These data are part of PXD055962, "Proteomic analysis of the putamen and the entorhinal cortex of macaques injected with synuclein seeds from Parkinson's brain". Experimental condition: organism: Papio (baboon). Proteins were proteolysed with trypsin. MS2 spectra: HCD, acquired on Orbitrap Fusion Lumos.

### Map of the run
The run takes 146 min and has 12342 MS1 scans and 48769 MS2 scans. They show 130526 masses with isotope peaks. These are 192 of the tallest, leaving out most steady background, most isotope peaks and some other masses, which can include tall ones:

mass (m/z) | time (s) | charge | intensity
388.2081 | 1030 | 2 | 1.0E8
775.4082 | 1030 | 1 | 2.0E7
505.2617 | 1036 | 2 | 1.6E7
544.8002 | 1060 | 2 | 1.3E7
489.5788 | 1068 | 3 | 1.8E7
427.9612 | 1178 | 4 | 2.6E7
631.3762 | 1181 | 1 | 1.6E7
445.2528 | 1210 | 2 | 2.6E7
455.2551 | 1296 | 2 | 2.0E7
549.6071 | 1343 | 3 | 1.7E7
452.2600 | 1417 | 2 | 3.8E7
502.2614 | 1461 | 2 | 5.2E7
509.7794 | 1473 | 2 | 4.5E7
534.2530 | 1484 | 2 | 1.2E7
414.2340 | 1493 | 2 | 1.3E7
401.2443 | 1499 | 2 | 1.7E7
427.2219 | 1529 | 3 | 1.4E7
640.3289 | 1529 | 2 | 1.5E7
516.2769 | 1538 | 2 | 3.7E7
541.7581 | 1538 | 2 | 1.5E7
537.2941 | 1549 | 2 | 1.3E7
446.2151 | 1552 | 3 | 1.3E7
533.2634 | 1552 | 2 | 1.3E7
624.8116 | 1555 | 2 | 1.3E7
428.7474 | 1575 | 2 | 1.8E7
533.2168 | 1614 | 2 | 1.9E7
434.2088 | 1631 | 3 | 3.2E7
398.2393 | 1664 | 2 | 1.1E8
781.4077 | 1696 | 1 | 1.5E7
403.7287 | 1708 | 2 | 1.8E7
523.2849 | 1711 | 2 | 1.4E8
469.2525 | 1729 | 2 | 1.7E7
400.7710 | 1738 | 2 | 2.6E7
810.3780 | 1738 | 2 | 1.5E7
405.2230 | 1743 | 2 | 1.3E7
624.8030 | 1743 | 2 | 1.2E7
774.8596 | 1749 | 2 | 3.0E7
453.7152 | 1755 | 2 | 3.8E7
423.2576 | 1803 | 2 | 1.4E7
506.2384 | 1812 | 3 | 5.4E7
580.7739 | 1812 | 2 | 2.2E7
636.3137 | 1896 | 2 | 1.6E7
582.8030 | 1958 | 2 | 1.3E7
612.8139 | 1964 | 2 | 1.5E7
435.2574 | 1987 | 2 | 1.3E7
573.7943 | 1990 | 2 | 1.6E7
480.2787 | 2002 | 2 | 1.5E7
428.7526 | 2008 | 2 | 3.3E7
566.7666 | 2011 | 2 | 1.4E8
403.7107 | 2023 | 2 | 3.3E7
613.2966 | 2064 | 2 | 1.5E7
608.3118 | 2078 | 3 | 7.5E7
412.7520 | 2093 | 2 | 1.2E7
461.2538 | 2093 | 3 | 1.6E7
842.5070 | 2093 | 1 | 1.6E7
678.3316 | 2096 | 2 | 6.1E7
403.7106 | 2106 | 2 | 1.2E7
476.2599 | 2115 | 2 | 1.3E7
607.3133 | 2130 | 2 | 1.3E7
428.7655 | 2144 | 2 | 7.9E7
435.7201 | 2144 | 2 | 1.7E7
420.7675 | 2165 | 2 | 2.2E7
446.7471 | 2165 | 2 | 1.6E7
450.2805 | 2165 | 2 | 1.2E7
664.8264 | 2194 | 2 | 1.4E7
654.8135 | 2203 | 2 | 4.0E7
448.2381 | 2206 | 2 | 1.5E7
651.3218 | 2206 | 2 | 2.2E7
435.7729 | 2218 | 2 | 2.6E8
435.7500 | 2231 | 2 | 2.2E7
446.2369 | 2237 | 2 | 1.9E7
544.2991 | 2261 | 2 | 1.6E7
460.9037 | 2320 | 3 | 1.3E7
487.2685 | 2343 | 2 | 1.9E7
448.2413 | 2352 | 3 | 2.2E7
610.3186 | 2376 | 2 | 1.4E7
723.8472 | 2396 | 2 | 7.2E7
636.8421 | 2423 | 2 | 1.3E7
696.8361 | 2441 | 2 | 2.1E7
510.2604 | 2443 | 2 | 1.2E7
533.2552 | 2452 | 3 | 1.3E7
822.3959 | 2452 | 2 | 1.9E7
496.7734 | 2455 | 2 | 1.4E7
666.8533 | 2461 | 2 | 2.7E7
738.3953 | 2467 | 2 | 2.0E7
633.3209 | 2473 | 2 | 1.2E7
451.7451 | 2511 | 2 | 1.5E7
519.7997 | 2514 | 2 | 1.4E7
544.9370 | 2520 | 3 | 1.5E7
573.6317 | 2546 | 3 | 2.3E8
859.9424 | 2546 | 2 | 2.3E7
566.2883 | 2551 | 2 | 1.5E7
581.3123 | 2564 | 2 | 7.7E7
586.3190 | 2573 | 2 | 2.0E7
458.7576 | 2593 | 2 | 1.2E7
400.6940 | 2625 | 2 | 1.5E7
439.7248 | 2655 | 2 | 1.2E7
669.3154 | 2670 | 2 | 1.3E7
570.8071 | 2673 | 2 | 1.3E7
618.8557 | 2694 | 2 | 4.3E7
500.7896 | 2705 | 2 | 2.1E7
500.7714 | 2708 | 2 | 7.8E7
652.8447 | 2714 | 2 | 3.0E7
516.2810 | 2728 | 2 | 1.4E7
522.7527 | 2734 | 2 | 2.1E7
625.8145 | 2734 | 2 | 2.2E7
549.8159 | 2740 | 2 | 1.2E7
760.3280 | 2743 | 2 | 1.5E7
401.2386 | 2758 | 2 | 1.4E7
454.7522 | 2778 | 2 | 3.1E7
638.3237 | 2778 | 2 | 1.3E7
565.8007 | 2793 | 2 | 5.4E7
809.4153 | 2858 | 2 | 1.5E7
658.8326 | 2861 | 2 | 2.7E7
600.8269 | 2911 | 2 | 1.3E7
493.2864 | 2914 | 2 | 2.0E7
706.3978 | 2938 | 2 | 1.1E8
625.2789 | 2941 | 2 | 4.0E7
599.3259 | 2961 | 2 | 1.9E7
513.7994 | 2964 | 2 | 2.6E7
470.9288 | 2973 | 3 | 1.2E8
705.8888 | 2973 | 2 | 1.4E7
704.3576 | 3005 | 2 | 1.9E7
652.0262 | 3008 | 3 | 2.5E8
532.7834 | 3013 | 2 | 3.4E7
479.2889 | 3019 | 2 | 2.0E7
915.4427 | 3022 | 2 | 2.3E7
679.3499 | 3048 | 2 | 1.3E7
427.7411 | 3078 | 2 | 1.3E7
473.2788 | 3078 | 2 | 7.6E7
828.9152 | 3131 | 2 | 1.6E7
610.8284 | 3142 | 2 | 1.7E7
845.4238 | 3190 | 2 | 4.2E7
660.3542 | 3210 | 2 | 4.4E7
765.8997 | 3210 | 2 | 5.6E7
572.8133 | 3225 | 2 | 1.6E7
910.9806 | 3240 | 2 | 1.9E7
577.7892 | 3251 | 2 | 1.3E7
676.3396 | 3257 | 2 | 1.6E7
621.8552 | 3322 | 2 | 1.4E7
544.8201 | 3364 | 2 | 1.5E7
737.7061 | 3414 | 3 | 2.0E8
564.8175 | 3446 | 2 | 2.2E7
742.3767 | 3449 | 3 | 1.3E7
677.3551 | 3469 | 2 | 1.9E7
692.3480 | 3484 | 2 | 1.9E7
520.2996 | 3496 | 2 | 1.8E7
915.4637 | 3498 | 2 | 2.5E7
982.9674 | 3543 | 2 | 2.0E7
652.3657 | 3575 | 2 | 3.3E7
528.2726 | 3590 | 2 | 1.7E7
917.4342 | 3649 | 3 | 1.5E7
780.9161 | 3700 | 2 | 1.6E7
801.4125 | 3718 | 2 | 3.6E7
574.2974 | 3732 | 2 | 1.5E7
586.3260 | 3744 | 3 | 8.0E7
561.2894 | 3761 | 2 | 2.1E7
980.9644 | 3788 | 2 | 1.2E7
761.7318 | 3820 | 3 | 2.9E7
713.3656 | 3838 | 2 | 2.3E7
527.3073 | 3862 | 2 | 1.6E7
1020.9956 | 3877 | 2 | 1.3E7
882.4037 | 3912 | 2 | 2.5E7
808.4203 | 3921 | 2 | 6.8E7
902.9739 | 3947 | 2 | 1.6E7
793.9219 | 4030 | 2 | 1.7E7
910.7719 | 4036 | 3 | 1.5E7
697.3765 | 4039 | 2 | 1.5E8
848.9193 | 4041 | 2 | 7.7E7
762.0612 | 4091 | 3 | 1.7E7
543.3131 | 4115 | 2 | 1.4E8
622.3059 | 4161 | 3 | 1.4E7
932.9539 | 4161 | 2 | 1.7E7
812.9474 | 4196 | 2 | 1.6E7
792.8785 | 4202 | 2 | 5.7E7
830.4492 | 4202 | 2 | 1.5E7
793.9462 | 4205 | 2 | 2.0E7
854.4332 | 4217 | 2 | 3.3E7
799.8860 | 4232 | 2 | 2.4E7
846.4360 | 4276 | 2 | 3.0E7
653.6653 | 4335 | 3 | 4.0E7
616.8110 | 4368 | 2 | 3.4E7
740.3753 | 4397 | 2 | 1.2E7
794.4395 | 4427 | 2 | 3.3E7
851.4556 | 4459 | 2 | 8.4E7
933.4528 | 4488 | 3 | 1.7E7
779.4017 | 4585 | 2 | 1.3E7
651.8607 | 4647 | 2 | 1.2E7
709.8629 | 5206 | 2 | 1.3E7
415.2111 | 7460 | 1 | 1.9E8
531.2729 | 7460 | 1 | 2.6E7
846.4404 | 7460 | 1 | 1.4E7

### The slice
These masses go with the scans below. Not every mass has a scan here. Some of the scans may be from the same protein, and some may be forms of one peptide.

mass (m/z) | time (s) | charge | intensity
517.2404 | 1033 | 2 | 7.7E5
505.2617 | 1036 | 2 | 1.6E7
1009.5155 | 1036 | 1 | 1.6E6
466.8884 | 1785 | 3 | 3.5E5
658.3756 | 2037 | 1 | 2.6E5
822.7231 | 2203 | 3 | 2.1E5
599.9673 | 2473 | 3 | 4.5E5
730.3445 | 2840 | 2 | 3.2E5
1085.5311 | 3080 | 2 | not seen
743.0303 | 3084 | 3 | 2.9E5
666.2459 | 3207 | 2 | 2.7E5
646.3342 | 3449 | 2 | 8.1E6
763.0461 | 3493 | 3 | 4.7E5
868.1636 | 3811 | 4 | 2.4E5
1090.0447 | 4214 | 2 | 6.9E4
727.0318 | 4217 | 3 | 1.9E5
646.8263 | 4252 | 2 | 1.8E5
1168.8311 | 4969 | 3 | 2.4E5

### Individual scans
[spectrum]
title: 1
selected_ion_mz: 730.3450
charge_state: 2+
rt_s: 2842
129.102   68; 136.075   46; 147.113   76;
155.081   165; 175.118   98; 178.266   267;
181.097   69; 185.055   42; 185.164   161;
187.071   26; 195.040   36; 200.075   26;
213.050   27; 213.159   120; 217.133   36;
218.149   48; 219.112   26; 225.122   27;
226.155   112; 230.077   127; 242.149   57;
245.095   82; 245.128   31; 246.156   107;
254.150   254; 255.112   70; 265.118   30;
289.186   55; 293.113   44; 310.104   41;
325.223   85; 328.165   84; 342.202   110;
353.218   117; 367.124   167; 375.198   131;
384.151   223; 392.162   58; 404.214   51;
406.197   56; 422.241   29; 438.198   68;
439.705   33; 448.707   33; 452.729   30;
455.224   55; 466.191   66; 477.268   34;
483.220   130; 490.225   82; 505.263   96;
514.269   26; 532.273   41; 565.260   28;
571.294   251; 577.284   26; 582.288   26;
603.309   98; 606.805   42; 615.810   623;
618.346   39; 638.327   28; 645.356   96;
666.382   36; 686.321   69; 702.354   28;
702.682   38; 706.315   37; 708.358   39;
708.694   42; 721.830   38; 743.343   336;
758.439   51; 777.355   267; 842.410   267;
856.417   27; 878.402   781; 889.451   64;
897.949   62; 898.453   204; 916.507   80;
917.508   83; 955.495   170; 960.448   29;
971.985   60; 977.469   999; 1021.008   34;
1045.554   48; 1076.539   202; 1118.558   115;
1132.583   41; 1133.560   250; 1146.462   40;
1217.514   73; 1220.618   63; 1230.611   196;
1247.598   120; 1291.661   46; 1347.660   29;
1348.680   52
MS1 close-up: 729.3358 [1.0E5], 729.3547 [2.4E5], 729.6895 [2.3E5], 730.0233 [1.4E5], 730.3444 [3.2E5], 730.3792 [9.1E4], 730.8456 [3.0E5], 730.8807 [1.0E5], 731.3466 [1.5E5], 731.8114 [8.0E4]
Peaks accounted for: none
Potential peptides: unidentified
Seems to contain ions of: M(ox)PFPVNHGASSEGTLLQDAAK (3+), giving 147.113 is y1; 218.149 is y2; 245.095 is b2; 289.186 is y3; 392.162 is b3; 404.214 is y4; 532.273 is y5; 645.356 is y6; 758.439 is y7; 916.507 is y9; 1045.554 is y10; 1132.583 is y11

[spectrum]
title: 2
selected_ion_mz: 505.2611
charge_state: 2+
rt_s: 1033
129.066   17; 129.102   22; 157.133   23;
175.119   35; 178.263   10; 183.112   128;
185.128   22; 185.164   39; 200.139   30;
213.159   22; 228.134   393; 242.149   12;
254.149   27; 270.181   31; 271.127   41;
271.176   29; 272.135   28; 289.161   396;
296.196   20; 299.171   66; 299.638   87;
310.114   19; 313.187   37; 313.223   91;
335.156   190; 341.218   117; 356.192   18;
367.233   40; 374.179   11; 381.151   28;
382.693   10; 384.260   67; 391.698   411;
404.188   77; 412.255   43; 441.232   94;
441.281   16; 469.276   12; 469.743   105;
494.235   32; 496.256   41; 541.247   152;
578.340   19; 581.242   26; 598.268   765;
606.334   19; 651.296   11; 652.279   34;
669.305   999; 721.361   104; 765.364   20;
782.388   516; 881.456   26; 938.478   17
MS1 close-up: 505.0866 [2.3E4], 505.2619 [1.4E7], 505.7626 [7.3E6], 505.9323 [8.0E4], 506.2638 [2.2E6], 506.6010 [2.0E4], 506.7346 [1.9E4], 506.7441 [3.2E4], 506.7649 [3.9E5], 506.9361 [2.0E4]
Peaks accounted for: 129.066 is b2; 157.133 is int. LA-CO; 175.119 is y1; 185.128 is int. LA; 185.164 is int. VL-CO; 200.139 is a3; 213.159 is int. VL; 228.134 is b3; 242.149 is int. LAG; 270.181 is int. GVL; 272.135 is y2-NH3; 289.161 is y2; 299.638 is y5++; 310.114 is int. GHD; 313.223 is a4; 335.156 is y6++; 341.218 is b4; 381.151 is int. AGHD; 382.693 is y7-H2O++; 384.260 is a5; 391.698 is y7++; 404.188 is y3; 412.255 is b5; 441.232 is y8++; 441.281 is a6; 469.276 is b6; 469.743 is y9++; 496.256 is precursor-H2O++; 541.247 is y4; 578.340 is a7; 581.242 is y5-NH3; 598.268 is y5; 606.334 is b7; 651.296 is y6-H2O; 652.279 is y6-NH3; 669.305 is y6; 721.361 is b8; 765.364 is y7-NH3; 782.388 is y7; 881.456 is y8; 938.478 is y9
Potential peptides:
1. AGVLAGHDNR [very strong]

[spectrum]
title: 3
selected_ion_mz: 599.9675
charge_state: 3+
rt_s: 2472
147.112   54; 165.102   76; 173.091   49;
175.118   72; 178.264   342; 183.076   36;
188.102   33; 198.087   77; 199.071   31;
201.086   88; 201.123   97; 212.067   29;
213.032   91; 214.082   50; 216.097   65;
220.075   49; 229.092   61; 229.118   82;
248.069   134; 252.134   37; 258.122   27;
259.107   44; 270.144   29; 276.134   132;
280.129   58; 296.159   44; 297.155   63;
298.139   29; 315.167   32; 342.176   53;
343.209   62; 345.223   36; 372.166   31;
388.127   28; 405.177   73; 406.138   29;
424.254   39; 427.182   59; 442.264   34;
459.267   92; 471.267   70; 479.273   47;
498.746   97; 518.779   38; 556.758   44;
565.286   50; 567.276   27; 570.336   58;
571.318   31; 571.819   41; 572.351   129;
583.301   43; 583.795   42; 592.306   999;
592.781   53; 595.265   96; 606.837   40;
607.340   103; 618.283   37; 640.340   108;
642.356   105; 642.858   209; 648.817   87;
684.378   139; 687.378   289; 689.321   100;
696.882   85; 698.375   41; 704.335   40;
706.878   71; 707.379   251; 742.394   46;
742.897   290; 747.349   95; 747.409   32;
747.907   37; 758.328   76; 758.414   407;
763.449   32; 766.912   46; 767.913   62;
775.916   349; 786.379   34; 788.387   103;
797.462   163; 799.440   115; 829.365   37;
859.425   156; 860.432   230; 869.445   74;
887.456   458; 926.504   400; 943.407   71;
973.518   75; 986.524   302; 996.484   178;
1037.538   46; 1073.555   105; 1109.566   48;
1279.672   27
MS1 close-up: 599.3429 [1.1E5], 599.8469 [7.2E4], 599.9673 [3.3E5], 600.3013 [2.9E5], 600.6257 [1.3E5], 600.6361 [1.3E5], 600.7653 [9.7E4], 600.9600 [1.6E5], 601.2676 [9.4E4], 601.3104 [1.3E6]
Peaks accounted for: 147.112 is y1; 220.075 is a2; 248.069 is b2; 388.127 is b4-H2O; 406.138 is b4; 498.746 is y9++; 618.283 is y5; 640.340 is y12++; 689.321 is b7; 696.882 is y13++; 747.409 is y14++; 747.907 is y14++ iso1; 766.912 is y15-H2O++; 775.916 is y15++; 788.387 is y7; 859.425 is y8; 996.484 is y9; 1109.566 is b11; 1279.672 is y12
Potential peptides:
1. SC(cam)GTIGLIHAVANNQDK [very strong]

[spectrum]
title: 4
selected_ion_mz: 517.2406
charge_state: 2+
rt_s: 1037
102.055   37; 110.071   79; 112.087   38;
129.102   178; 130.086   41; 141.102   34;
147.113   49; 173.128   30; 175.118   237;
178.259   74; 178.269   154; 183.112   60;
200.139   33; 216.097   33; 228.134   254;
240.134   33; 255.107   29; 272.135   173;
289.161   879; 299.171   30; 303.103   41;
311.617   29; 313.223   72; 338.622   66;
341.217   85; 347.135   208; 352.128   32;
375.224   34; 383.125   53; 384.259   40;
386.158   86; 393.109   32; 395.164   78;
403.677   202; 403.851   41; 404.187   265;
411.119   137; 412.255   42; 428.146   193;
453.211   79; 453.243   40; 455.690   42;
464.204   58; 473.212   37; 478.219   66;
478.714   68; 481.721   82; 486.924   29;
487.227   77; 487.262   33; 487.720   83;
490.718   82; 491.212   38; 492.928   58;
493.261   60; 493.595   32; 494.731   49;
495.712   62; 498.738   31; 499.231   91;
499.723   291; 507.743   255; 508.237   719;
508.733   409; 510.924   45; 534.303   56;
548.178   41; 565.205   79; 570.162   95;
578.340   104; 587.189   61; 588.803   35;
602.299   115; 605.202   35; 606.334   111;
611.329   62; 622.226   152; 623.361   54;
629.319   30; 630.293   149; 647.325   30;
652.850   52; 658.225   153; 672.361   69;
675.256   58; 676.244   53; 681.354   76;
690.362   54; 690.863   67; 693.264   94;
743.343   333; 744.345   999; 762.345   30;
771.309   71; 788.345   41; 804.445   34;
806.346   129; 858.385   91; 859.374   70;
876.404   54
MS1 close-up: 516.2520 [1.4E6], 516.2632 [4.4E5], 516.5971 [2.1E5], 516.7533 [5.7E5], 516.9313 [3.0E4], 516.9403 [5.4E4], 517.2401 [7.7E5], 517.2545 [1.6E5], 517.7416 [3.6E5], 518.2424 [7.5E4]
Compared with scan 2, this peptide measures about 23.96 Da heavier. Shared peaks include that scan's b3, b4, b5, b7, y1 and y2. Shifted by that mass, divided by the ion's charge: scan 2's y3 to 428.146, y4 to 565.205, y5 to 622.226, y5++ to 311.617, y6 to 693.264.
Peaks accounted for: 110.071 is immonium H; 112.087 is immonium R-NH3; 175.118 is y1; 200.139 is a3; 228.134 is b3; 272.135 is y2-NH3; 289.161 is y2; 303.103 is y5-NH3++; 311.617 is y5++; 313.223 is a4; 338.622 is y6-NH3++; 341.217 is b4; 347.135 is y6++; 384.259 is a5; 395.164 is y7-NH3++; 403.677 is y7++; 411.119 is y3-NH3; 412.255 is b5; 428.146 is y3; 453.211 is y8++; 473.212 is y9-NH3++; 481.721 is y9++; 508.237 is precursor-H2O++; 548.178 is y4-NH3; 565.205 is y4; 578.340 is a7; 605.202 is y5-NH3; 606.334 is b7; 622.226 is y5; 675.256 is y6-H2O; 693.264 is y6; 806.346 is y7
Potential peptides:
1. AGVLAGHDNR with an aluminium ion in place of three protons (+23.958 Da) (unlocalised) [strong]

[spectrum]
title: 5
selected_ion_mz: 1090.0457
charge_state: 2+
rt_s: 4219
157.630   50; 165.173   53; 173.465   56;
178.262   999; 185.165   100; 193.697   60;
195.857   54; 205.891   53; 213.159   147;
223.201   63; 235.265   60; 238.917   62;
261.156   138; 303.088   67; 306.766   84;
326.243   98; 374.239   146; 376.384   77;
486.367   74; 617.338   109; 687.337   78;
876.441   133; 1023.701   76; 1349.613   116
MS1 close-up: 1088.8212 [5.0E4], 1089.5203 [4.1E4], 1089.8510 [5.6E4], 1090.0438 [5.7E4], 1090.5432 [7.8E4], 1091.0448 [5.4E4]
Peaks accounted for: 185.165 is a2; 213.159 is b2; 261.156 is y2; 326.243 is b3; 374.239 is y3; 617.338 is y5; 876.441 is y7; 1349.613 is y11
Potential peptides:
1. VLLFQTQSQEEMQGWINK [strong]

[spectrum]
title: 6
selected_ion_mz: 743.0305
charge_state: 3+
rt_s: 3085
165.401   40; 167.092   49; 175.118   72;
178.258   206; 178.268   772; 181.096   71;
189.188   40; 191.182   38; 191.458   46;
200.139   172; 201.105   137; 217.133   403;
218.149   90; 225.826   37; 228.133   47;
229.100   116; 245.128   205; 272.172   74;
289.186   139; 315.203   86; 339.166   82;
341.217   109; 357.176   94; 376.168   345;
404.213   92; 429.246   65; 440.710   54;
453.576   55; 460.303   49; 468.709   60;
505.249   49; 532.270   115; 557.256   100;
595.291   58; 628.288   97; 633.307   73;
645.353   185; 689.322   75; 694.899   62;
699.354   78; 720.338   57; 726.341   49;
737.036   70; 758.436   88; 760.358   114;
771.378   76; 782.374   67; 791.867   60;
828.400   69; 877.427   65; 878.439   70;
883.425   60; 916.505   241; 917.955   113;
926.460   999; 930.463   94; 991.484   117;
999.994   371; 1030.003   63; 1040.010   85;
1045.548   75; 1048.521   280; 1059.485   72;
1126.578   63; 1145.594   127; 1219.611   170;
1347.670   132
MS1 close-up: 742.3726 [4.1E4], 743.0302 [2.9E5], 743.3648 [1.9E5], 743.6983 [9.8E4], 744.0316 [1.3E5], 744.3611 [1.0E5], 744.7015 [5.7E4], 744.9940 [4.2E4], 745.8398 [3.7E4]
Peaks accounted for: 200.139 is y2-H2O; 201.105 is a2; 217.133 is int. PF-CO; 218.149 is y2; 229.100 is b2; 245.128 is int. PF; 289.186 is y3; 357.176 is int. LQD; 376.168 is b3; 404.213 is y4; 440.710 is b7++; 505.249 is int. PVNH(cam); 532.270 is y5; 633.307 is int. PVNH(cam)GA; 645.353 is y6; 699.354 is y20+++; 758.436 is y7; 771.378 is y15++; 791.867 is b15++; 828.400 is y16++; 916.505 is y9; 917.955 is y18-NH3++; 926.460 is y18++; 991.484 is y19-NH3++; 999.994 is y19++; 1040.010 is y20-NH3++; 1045.548 is y10; 1048.521 is y20++; 1219.611 is y12; 1347.670 is y14
Potential peptides:
1. MPFPVNH(cam)GASSEGTLLQDAAK [moderate]

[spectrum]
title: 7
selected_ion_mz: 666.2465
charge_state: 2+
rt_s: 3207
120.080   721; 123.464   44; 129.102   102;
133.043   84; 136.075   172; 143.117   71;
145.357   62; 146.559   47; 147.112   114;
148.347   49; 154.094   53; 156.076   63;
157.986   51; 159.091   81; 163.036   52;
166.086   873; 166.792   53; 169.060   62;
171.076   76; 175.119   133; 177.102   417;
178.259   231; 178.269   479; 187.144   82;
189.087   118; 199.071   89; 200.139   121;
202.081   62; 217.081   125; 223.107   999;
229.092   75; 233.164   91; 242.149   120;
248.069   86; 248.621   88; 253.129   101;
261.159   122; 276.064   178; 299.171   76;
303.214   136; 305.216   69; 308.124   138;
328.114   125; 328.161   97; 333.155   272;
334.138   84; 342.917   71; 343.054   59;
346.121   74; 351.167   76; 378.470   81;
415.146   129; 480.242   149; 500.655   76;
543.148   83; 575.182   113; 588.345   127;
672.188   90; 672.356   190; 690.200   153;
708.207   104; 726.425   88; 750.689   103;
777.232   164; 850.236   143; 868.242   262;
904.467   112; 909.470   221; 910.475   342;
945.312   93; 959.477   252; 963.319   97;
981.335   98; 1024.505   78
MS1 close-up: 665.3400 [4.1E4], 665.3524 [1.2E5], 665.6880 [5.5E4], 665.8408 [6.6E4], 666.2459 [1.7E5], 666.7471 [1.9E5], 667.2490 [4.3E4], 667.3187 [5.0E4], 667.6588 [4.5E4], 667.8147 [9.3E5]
Peaks accounted for: 120.080 is immonium F; 133.043 is immonium C(cam); 166.086 is y1; 189.087 is a2; 199.071 is b2-H2O; 217.081 is b2; 223.107 is y2; 299.171 is int. LQG; 328.114 is b3-H2O; 333.155 is y3-H2O; 334.138 is y3-NH3; 346.121 is b3; 351.167 is y3; 415.146 is b4-H2O; 575.182 is b5-H2O; 690.200 is b6-H2O; 708.207 is b6; 850.236 is b7-H2O; 868.242 is b7; 963.319 is b8-H2O; 981.335 is b8
Potential peptides:
1. ESESC(cam)DC(cam)LQGF [very strong]

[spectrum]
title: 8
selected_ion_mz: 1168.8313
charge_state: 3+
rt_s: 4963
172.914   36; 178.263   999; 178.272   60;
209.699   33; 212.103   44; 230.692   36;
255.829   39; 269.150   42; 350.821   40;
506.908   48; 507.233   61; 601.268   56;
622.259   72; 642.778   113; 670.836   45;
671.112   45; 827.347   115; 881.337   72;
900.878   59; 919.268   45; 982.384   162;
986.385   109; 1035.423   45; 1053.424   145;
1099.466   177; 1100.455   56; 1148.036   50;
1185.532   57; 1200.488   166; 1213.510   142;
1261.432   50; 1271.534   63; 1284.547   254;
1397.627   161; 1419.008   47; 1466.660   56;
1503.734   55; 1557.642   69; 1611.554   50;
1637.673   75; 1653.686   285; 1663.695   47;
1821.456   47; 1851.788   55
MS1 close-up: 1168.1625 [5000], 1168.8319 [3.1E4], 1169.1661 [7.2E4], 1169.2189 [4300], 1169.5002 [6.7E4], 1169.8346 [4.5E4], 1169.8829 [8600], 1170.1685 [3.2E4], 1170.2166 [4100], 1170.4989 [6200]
Peaks accounted for: 212.103 is int. PN; 507.233 is y4; 601.268 is int. PNGNAF; 622.259 is y5; 642.778 is b12++; 827.347 is y16++; 881.337 is y8; 900.878 is y17++; 982.384 is y9; 986.385 is b9; 1035.423 is y10-H2O; 1053.424 is y10; 1099.466 is b10; 1200.488 is y11; 1213.510 is b11; 1271.534 is y12; 1284.547 is b12; 1397.627 is b13; 1557.642 is b14; 1653.686 is y16; 1851.788 is b16
Potential peptides:
1. (pyro)-QTFTGHESDINAIC(cam)FFPNGNAFATGSDDATC(cam)R [strong]

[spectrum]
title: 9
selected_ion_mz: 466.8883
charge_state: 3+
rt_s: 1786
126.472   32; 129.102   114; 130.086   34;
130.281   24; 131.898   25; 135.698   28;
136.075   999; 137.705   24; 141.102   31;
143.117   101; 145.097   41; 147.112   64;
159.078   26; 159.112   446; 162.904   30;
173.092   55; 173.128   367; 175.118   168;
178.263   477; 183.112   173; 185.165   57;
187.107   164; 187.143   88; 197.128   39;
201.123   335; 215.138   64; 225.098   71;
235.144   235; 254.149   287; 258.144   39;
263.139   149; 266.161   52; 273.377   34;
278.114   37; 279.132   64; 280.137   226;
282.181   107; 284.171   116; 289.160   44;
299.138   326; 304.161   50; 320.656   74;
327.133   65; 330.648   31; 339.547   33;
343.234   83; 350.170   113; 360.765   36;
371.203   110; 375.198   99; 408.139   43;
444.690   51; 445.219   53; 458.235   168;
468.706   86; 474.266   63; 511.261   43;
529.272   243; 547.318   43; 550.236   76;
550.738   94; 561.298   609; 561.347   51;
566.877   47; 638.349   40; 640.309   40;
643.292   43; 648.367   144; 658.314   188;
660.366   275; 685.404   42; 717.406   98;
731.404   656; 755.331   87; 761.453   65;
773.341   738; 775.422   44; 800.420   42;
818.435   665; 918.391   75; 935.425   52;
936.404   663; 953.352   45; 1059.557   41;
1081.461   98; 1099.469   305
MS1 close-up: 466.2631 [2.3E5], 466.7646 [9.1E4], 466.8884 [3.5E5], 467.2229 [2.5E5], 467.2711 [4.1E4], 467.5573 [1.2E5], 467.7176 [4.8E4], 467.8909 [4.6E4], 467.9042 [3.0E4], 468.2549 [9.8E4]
Peaks accounted for: 129.102 is y1-H2O; 130.086 is y1-NH3; 136.075 is immonium Y; 147.112 is y1; 159.078 is int. AS; 159.112 is int. SV-CO; 173.128 is a2; 183.112 is b2-H2O; 187.107 is int. SV; 201.123 is b2; 225.098 is int. SH; 235.144 is int. VY-CO; 263.139 is int. VY; 266.161 is y2-H2O; 282.181 is b3-H2O; 284.171 is y2; 299.138 is int. YY-CO; 320.656 is y6-H2O++; 327.133 is int. YY; 350.170 is int. SVY; 371.203 is y3; 408.139 is int. YN(deam)E; 458.235 is y4; 468.706 is y8++; 511.261 is y5-H2O; 529.272 is y5; 550.236 is y9++; 550.738 is y9++ iso1; 640.309 is y6-H2O; 643.292 is y11++; 658.314 is y6; 755.331 is y7-H2O; 773.341 is y7; 918.391 is y8-H2O; 936.404 is y8; 1081.461 is y9-H2O; 1099.469 is y9
Potential peptides:
1. ISVYYN(deam)EASSHK [very strong]

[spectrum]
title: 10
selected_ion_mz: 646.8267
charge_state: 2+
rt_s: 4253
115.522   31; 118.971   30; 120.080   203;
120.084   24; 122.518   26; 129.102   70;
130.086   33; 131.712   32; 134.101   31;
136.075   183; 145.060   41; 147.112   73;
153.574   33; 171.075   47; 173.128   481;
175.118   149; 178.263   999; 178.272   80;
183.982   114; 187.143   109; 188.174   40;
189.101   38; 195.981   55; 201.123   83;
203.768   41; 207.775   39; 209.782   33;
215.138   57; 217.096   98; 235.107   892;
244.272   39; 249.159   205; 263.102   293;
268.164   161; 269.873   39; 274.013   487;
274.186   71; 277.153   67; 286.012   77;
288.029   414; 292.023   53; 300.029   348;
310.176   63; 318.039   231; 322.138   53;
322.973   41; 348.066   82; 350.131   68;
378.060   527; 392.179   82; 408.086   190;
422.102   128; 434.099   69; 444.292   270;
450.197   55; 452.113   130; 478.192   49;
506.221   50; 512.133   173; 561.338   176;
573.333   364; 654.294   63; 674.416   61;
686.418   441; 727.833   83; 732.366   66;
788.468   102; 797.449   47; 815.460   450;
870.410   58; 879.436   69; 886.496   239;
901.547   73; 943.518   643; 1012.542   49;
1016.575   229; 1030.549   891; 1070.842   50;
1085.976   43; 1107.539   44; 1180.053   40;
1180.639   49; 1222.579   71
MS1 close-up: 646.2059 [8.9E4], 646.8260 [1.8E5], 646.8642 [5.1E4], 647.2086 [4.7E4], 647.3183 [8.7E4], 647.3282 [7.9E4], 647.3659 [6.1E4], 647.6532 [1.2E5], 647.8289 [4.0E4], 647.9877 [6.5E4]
Peaks accounted for: 120.080 is immonium F; 175.118 is y1; 235.107 is a2; 263.102 is b2; 274.186 is y2; 322.138 is a3; 350.131 is b3; 444.292 is y4; 450.197 is a5; 478.192 is b5; 573.333 is y5; 686.418 is y6; 797.449 is y7-H2O; 815.460 is y7; 886.496 is y8; 943.518 is y9; 1012.542 is y10-H2O; 1030.549 is y10
Potential peptides:
1. N(deam)FSGAELEGLVR [strong]

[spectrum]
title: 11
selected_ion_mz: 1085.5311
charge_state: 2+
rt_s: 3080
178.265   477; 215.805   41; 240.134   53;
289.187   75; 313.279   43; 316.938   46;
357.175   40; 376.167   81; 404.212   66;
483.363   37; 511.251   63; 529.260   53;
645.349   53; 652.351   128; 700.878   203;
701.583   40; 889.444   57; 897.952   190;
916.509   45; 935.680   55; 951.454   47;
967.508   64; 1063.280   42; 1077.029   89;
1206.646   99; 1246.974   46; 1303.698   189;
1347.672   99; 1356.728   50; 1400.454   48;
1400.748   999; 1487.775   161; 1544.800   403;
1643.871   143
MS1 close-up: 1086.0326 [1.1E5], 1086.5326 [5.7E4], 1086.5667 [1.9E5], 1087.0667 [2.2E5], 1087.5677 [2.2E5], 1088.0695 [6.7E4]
Peaks accounted for: 289.187 is y3; 376.167 is b3; 404.212 is y4; 645.349 is y6; 889.444 is y18-NH3++; 897.952 is y18++; 916.509 is y9; 951.454 is b9; 1077.029 is precursor-NH3++; 1347.672 is y14
Potential peptides:
1. MPFPVNHGASSEGTLLQDAAK [strong]

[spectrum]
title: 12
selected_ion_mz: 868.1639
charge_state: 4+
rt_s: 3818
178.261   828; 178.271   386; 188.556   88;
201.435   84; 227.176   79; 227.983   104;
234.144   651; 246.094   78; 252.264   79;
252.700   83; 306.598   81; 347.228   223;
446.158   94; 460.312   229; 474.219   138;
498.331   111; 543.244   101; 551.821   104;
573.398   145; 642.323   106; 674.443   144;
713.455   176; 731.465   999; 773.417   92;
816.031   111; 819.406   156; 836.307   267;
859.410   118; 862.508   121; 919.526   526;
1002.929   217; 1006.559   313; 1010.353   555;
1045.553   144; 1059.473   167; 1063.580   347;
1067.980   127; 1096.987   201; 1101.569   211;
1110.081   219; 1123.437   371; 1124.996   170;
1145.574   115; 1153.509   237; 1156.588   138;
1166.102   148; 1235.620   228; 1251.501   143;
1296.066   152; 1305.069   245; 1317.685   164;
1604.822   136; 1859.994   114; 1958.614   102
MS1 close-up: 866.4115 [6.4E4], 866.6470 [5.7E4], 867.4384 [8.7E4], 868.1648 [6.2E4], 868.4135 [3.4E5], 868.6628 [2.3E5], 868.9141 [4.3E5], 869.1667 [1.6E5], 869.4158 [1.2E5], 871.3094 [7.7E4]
Peaks accounted for: 227.176 is int. LL; 234.144 is y2; 347.228 is y3; 460.312 is y4; 474.219 is b4; 543.244 is b5-H2O; 573.398 is y5; 674.443 is y6; 713.455 is y7-H2O; 731.465 is y7; 836.307 is b7; 862.508 is y8; 919.526 is y9; 1002.929 is b17-NH3++; 1006.559 is y10; 1010.353 is b8; 1059.473 is b18-NH3++; 1063.580 is y11; 1067.980 is b18++; 1101.569 is y23-NH3++; 1110.081 is y23++; 1123.437 is b9; 1124.996 is b20++; 1153.509 is b21++; 1251.501 is b10; 1296.066 is b25-NH3++
Potential peptides:
1. KESESC(cam)DC(pam)LQGFQLTHSLGGGTGSGMGTLLISK [strong]

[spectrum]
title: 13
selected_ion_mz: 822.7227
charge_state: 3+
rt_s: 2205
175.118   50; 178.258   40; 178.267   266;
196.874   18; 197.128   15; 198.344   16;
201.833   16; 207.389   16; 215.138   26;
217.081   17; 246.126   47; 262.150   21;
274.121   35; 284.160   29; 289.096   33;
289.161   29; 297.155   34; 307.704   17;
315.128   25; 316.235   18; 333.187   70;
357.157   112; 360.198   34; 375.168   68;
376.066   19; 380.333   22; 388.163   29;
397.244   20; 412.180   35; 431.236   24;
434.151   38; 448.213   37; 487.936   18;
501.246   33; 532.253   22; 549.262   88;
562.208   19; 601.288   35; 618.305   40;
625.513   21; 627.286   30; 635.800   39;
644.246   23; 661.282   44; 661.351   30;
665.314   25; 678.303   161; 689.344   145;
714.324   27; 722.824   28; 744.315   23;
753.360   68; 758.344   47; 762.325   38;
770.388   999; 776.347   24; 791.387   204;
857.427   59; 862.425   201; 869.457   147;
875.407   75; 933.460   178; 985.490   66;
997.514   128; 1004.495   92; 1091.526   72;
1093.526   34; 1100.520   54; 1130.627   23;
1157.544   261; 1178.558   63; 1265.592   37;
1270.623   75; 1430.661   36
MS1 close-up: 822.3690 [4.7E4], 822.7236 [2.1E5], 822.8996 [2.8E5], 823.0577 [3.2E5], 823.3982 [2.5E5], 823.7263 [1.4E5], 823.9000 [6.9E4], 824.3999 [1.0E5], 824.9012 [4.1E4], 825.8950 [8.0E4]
Peaks accounted for: 175.118 is y1; 262.150 is y2; 297.155 is int. PAQ; 315.128 is int. AQD; 333.187 is y3; 412.180 is int. PAQD; 448.213 is y4; 549.262 is y5; 601.288 is b12++; 618.305 is b6; 635.800 is b13-H2O++; 661.282 is y6-NH3; 661.351 is a7; 678.303 is y6; 689.344 is b7; 722.824 is b15-H2O++; 758.344 is b16-H2O++; 791.387 is y7; 857.427 is b9; 862.425 is y8; 933.460 is y9; 985.490 is b10; 1004.495 is y10; 1091.526 is y11; 1100.520 is b11; 1178.558 is y12; 1265.592 is y13
Potential peptides:
1. KLSSSDAPAQDTSSSAAALETDASR [very strong]

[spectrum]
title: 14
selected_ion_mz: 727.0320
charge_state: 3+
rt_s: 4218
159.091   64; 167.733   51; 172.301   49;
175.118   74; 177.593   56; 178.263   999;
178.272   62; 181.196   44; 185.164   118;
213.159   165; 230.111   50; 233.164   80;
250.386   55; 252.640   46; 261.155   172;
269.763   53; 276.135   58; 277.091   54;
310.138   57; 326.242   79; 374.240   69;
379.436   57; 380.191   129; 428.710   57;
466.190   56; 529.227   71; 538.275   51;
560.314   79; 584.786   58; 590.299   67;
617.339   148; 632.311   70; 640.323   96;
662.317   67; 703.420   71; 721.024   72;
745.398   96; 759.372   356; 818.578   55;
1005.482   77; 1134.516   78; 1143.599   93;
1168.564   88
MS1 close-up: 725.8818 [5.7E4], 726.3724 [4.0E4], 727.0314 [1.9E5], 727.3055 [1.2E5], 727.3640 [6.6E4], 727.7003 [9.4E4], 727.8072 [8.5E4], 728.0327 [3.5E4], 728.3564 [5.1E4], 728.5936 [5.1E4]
The same neutral mass as scan 5, at another charge and at about the same time. Shared peaks include that scan's b2, b3, y2, y3 and y5.
Peaks accounted for: 159.091 is immonium W; 185.164 is a2; 213.159 is b2; 261.155 is y2; 326.242 is b3; 374.240 is y3; 560.314 is y4; 617.339 is y5; 721.024 is precursor-H2O+++; 745.398 is y6; 1005.482 is y8; 1134.516 is y9
Potential peptides:
1. VLLFQTQSQEEMQGWINK [very strong]

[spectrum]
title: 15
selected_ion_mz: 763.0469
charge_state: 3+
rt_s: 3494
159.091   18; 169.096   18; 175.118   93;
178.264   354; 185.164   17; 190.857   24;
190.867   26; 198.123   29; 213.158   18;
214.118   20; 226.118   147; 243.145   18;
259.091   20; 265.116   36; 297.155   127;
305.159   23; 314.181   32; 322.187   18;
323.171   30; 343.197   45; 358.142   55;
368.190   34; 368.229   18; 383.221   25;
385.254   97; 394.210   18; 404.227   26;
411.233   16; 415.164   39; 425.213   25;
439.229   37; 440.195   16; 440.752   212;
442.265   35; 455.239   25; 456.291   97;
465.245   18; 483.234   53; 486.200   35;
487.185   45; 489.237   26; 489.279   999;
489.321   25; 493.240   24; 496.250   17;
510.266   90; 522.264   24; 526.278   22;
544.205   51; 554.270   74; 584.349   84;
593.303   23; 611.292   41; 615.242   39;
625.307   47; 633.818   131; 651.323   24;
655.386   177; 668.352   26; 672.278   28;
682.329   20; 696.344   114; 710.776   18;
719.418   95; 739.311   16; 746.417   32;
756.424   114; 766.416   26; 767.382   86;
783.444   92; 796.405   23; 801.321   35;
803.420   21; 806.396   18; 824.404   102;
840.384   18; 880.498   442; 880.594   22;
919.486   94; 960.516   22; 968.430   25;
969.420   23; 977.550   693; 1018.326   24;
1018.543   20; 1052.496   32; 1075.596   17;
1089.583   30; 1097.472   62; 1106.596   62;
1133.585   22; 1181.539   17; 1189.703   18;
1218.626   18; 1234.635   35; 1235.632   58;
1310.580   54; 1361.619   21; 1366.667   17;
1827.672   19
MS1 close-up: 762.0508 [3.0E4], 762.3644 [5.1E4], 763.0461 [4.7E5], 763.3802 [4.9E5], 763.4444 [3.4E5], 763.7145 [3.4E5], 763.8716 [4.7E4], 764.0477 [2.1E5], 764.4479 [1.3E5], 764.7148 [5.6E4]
Peaks accounted for: 159.091 is immonium W; 169.096 is int. AP; 175.118 is y1; 198.123 is int. PQ-CO; 214.118 is b3; 226.118 is int. PQ; 259.091 is int. EE; 297.155 is int. APQ; 323.171 is int. PPQ; 358.142 is int. PME; 368.190 is int. AAPQ; 368.229 is y3-NH3; 385.254 is y3; 394.210 is int. PPQA; 411.233 is a5; 415.164 is int. GPME; 425.213 is int. PQAQ; 439.229 is b5; 440.752 is y8++; 456.291 is y4; 483.234 is int. PQAW; 487.185 is int. PMEE; 489.279 is y9++; 493.240 is b6-NH3; 496.250 is int. PQAQA; 510.266 is b6; 522.264 is int. PPQAQ; 554.270 is int. PQAWA; 584.349 is y5; 593.303 is int. PPQAQA; 611.292 is int. PQAWAG; 655.386 is y6; 668.352 is a7; 696.344 is b7; 766.416 is y7-NH3; 767.382 is b8; 783.444 is y7; 796.405 is a9; 806.396 is b9-H2O; 824.404 is b9; 880.498 is y8; 960.516 is y9-NH3; 977.550 is y9; 1052.496 is b11; 1106.596 is y10; 1181.539 is b12; 1235.632 is y11; 1310.580 is b13; 1366.667 is y12
Potential peptides:
1. AAAPQAWAGPMEEPPQAQAPLR [very strong]

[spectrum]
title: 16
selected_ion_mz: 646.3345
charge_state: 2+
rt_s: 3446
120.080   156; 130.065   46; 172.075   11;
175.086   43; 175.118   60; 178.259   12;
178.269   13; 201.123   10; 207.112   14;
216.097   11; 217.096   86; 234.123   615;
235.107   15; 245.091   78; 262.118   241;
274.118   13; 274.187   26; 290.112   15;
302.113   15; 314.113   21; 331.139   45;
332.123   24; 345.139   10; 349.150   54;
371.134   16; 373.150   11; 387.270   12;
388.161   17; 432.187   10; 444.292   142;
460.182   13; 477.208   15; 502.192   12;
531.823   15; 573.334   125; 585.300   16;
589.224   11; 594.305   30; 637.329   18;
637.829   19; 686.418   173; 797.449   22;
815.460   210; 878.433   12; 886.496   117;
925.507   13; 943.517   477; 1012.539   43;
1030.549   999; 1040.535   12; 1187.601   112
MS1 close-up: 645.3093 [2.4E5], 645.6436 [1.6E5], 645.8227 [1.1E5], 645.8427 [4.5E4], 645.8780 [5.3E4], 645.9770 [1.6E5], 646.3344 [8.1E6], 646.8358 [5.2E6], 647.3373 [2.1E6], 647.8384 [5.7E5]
Against scan 10, this peptide measures about 0.98 Da lighter. Recurring here: scan 10's y2, y4, y5, y6, y7, y8, y9 and y10. Shifted by that mass: scan 10's b2 to 262.118, b3 to 349.150, b5 to 477.208.
Peaks accounted for: 120.080 is immonium F; 175.118 is y1; 207.112 is int. FS-CO; 216.097 is int. SGA; 217.096 is int. FS-H2O; 234.123 is a2; 235.107 is int. FS; 245.091 is b2-NH3; 262.118 is b2; 274.187 is y2; 331.139 is b3-H2O; 332.123 is b3-NH3; 345.139 is int. SGAE; 349.150 is b3; 387.270 is y3; 388.161 is b4-H2O; 444.292 is y4; 460.182 is b5-NH3; 477.208 is b5; 573.334 is y5; 589.224 is b6-NH3; 637.329 is precursor-H2O++; 637.829 is precursor-H2O++ iso1; 686.418 is y6; 797.449 is y7-H2O; 815.460 is y7; 886.496 is y8; 925.507 is y9-H2O; 943.517 is y9; 1012.539 is y10-H2O; 1030.549 is y10
Potential peptides:
1. NFSGAELEGLVR [very strong]

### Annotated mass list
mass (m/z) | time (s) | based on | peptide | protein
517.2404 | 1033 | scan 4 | AGVLAGHDNR, carrying an aluminium ion in place of three protons (+23.958 Da) at an undetermined site | GNB1
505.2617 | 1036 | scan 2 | AGVLAGHDNR | GNB1
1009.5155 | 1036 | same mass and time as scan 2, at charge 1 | AGVLAGHDNR | GNB1
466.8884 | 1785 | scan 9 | ISVYYN(deam)EASSHK | a variant or close relative of TUBB4B
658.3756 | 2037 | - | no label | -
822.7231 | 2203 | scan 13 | KLSSSDAPAQDTSSSAAALETDASR | KIF21A
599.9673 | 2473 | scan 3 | SC(cam)GTIGLIHAVANNQDK | UCHL1
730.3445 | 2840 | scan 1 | no label | -
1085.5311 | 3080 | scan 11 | MPFPVNHGASSEGTLLQDAAK | UCHL1
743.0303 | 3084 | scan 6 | MPFPVNH(cam)GASSEGTLLQDAAK (uncertain) | UCHL1, if the peptide is right
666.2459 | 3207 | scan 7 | ESESC(cam)DC(cam)LQGF | a variant or close relative of TUBB4B
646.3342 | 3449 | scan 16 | NFSGAELEGLVR | NSF
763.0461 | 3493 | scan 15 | AAAPQAWAGPMEEPPQAQAPLR | DBN1
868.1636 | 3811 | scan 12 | KESESC(cam)DC(pam)LQGFQLTHSLGGGTGSGMGTLLISK | a variant or close relative of TUBB4B
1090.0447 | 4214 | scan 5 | VLLFQTQSQEEMQGWINK | PSD3
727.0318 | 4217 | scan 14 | VLLFQTQSQEEMQGWINK | PSD3
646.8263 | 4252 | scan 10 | N(deam)FSGAELEGLVR | NSF
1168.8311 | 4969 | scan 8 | (pyro)-QTFTGHESDINAIC(cam)FFPNGNAFATGSDDATC(cam)R | GNB1

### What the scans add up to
- Scans 2, 4 and 8: 2 peptides of G protein subunit beta 1 (GNB1, A0A096N6G8, Papio anubis). These scans cover residues 220-251 and 305-314 of its 340 residues.
- Scans 3 and 11: 2 peptides of Ubiquitin carboxyl-terminal hydrolase (UCHL1, A0A096MWM7, Papio anubis). These scans cover residues 209-225 and 299-319 of its 343 residues. Scan 6 may belong here too.
- Scans 7, 9 and 12: 3 peptides of Tubulin beta chain (TUBB4B, A0A2I3LVF9, Papio anubis) or of its close relatives.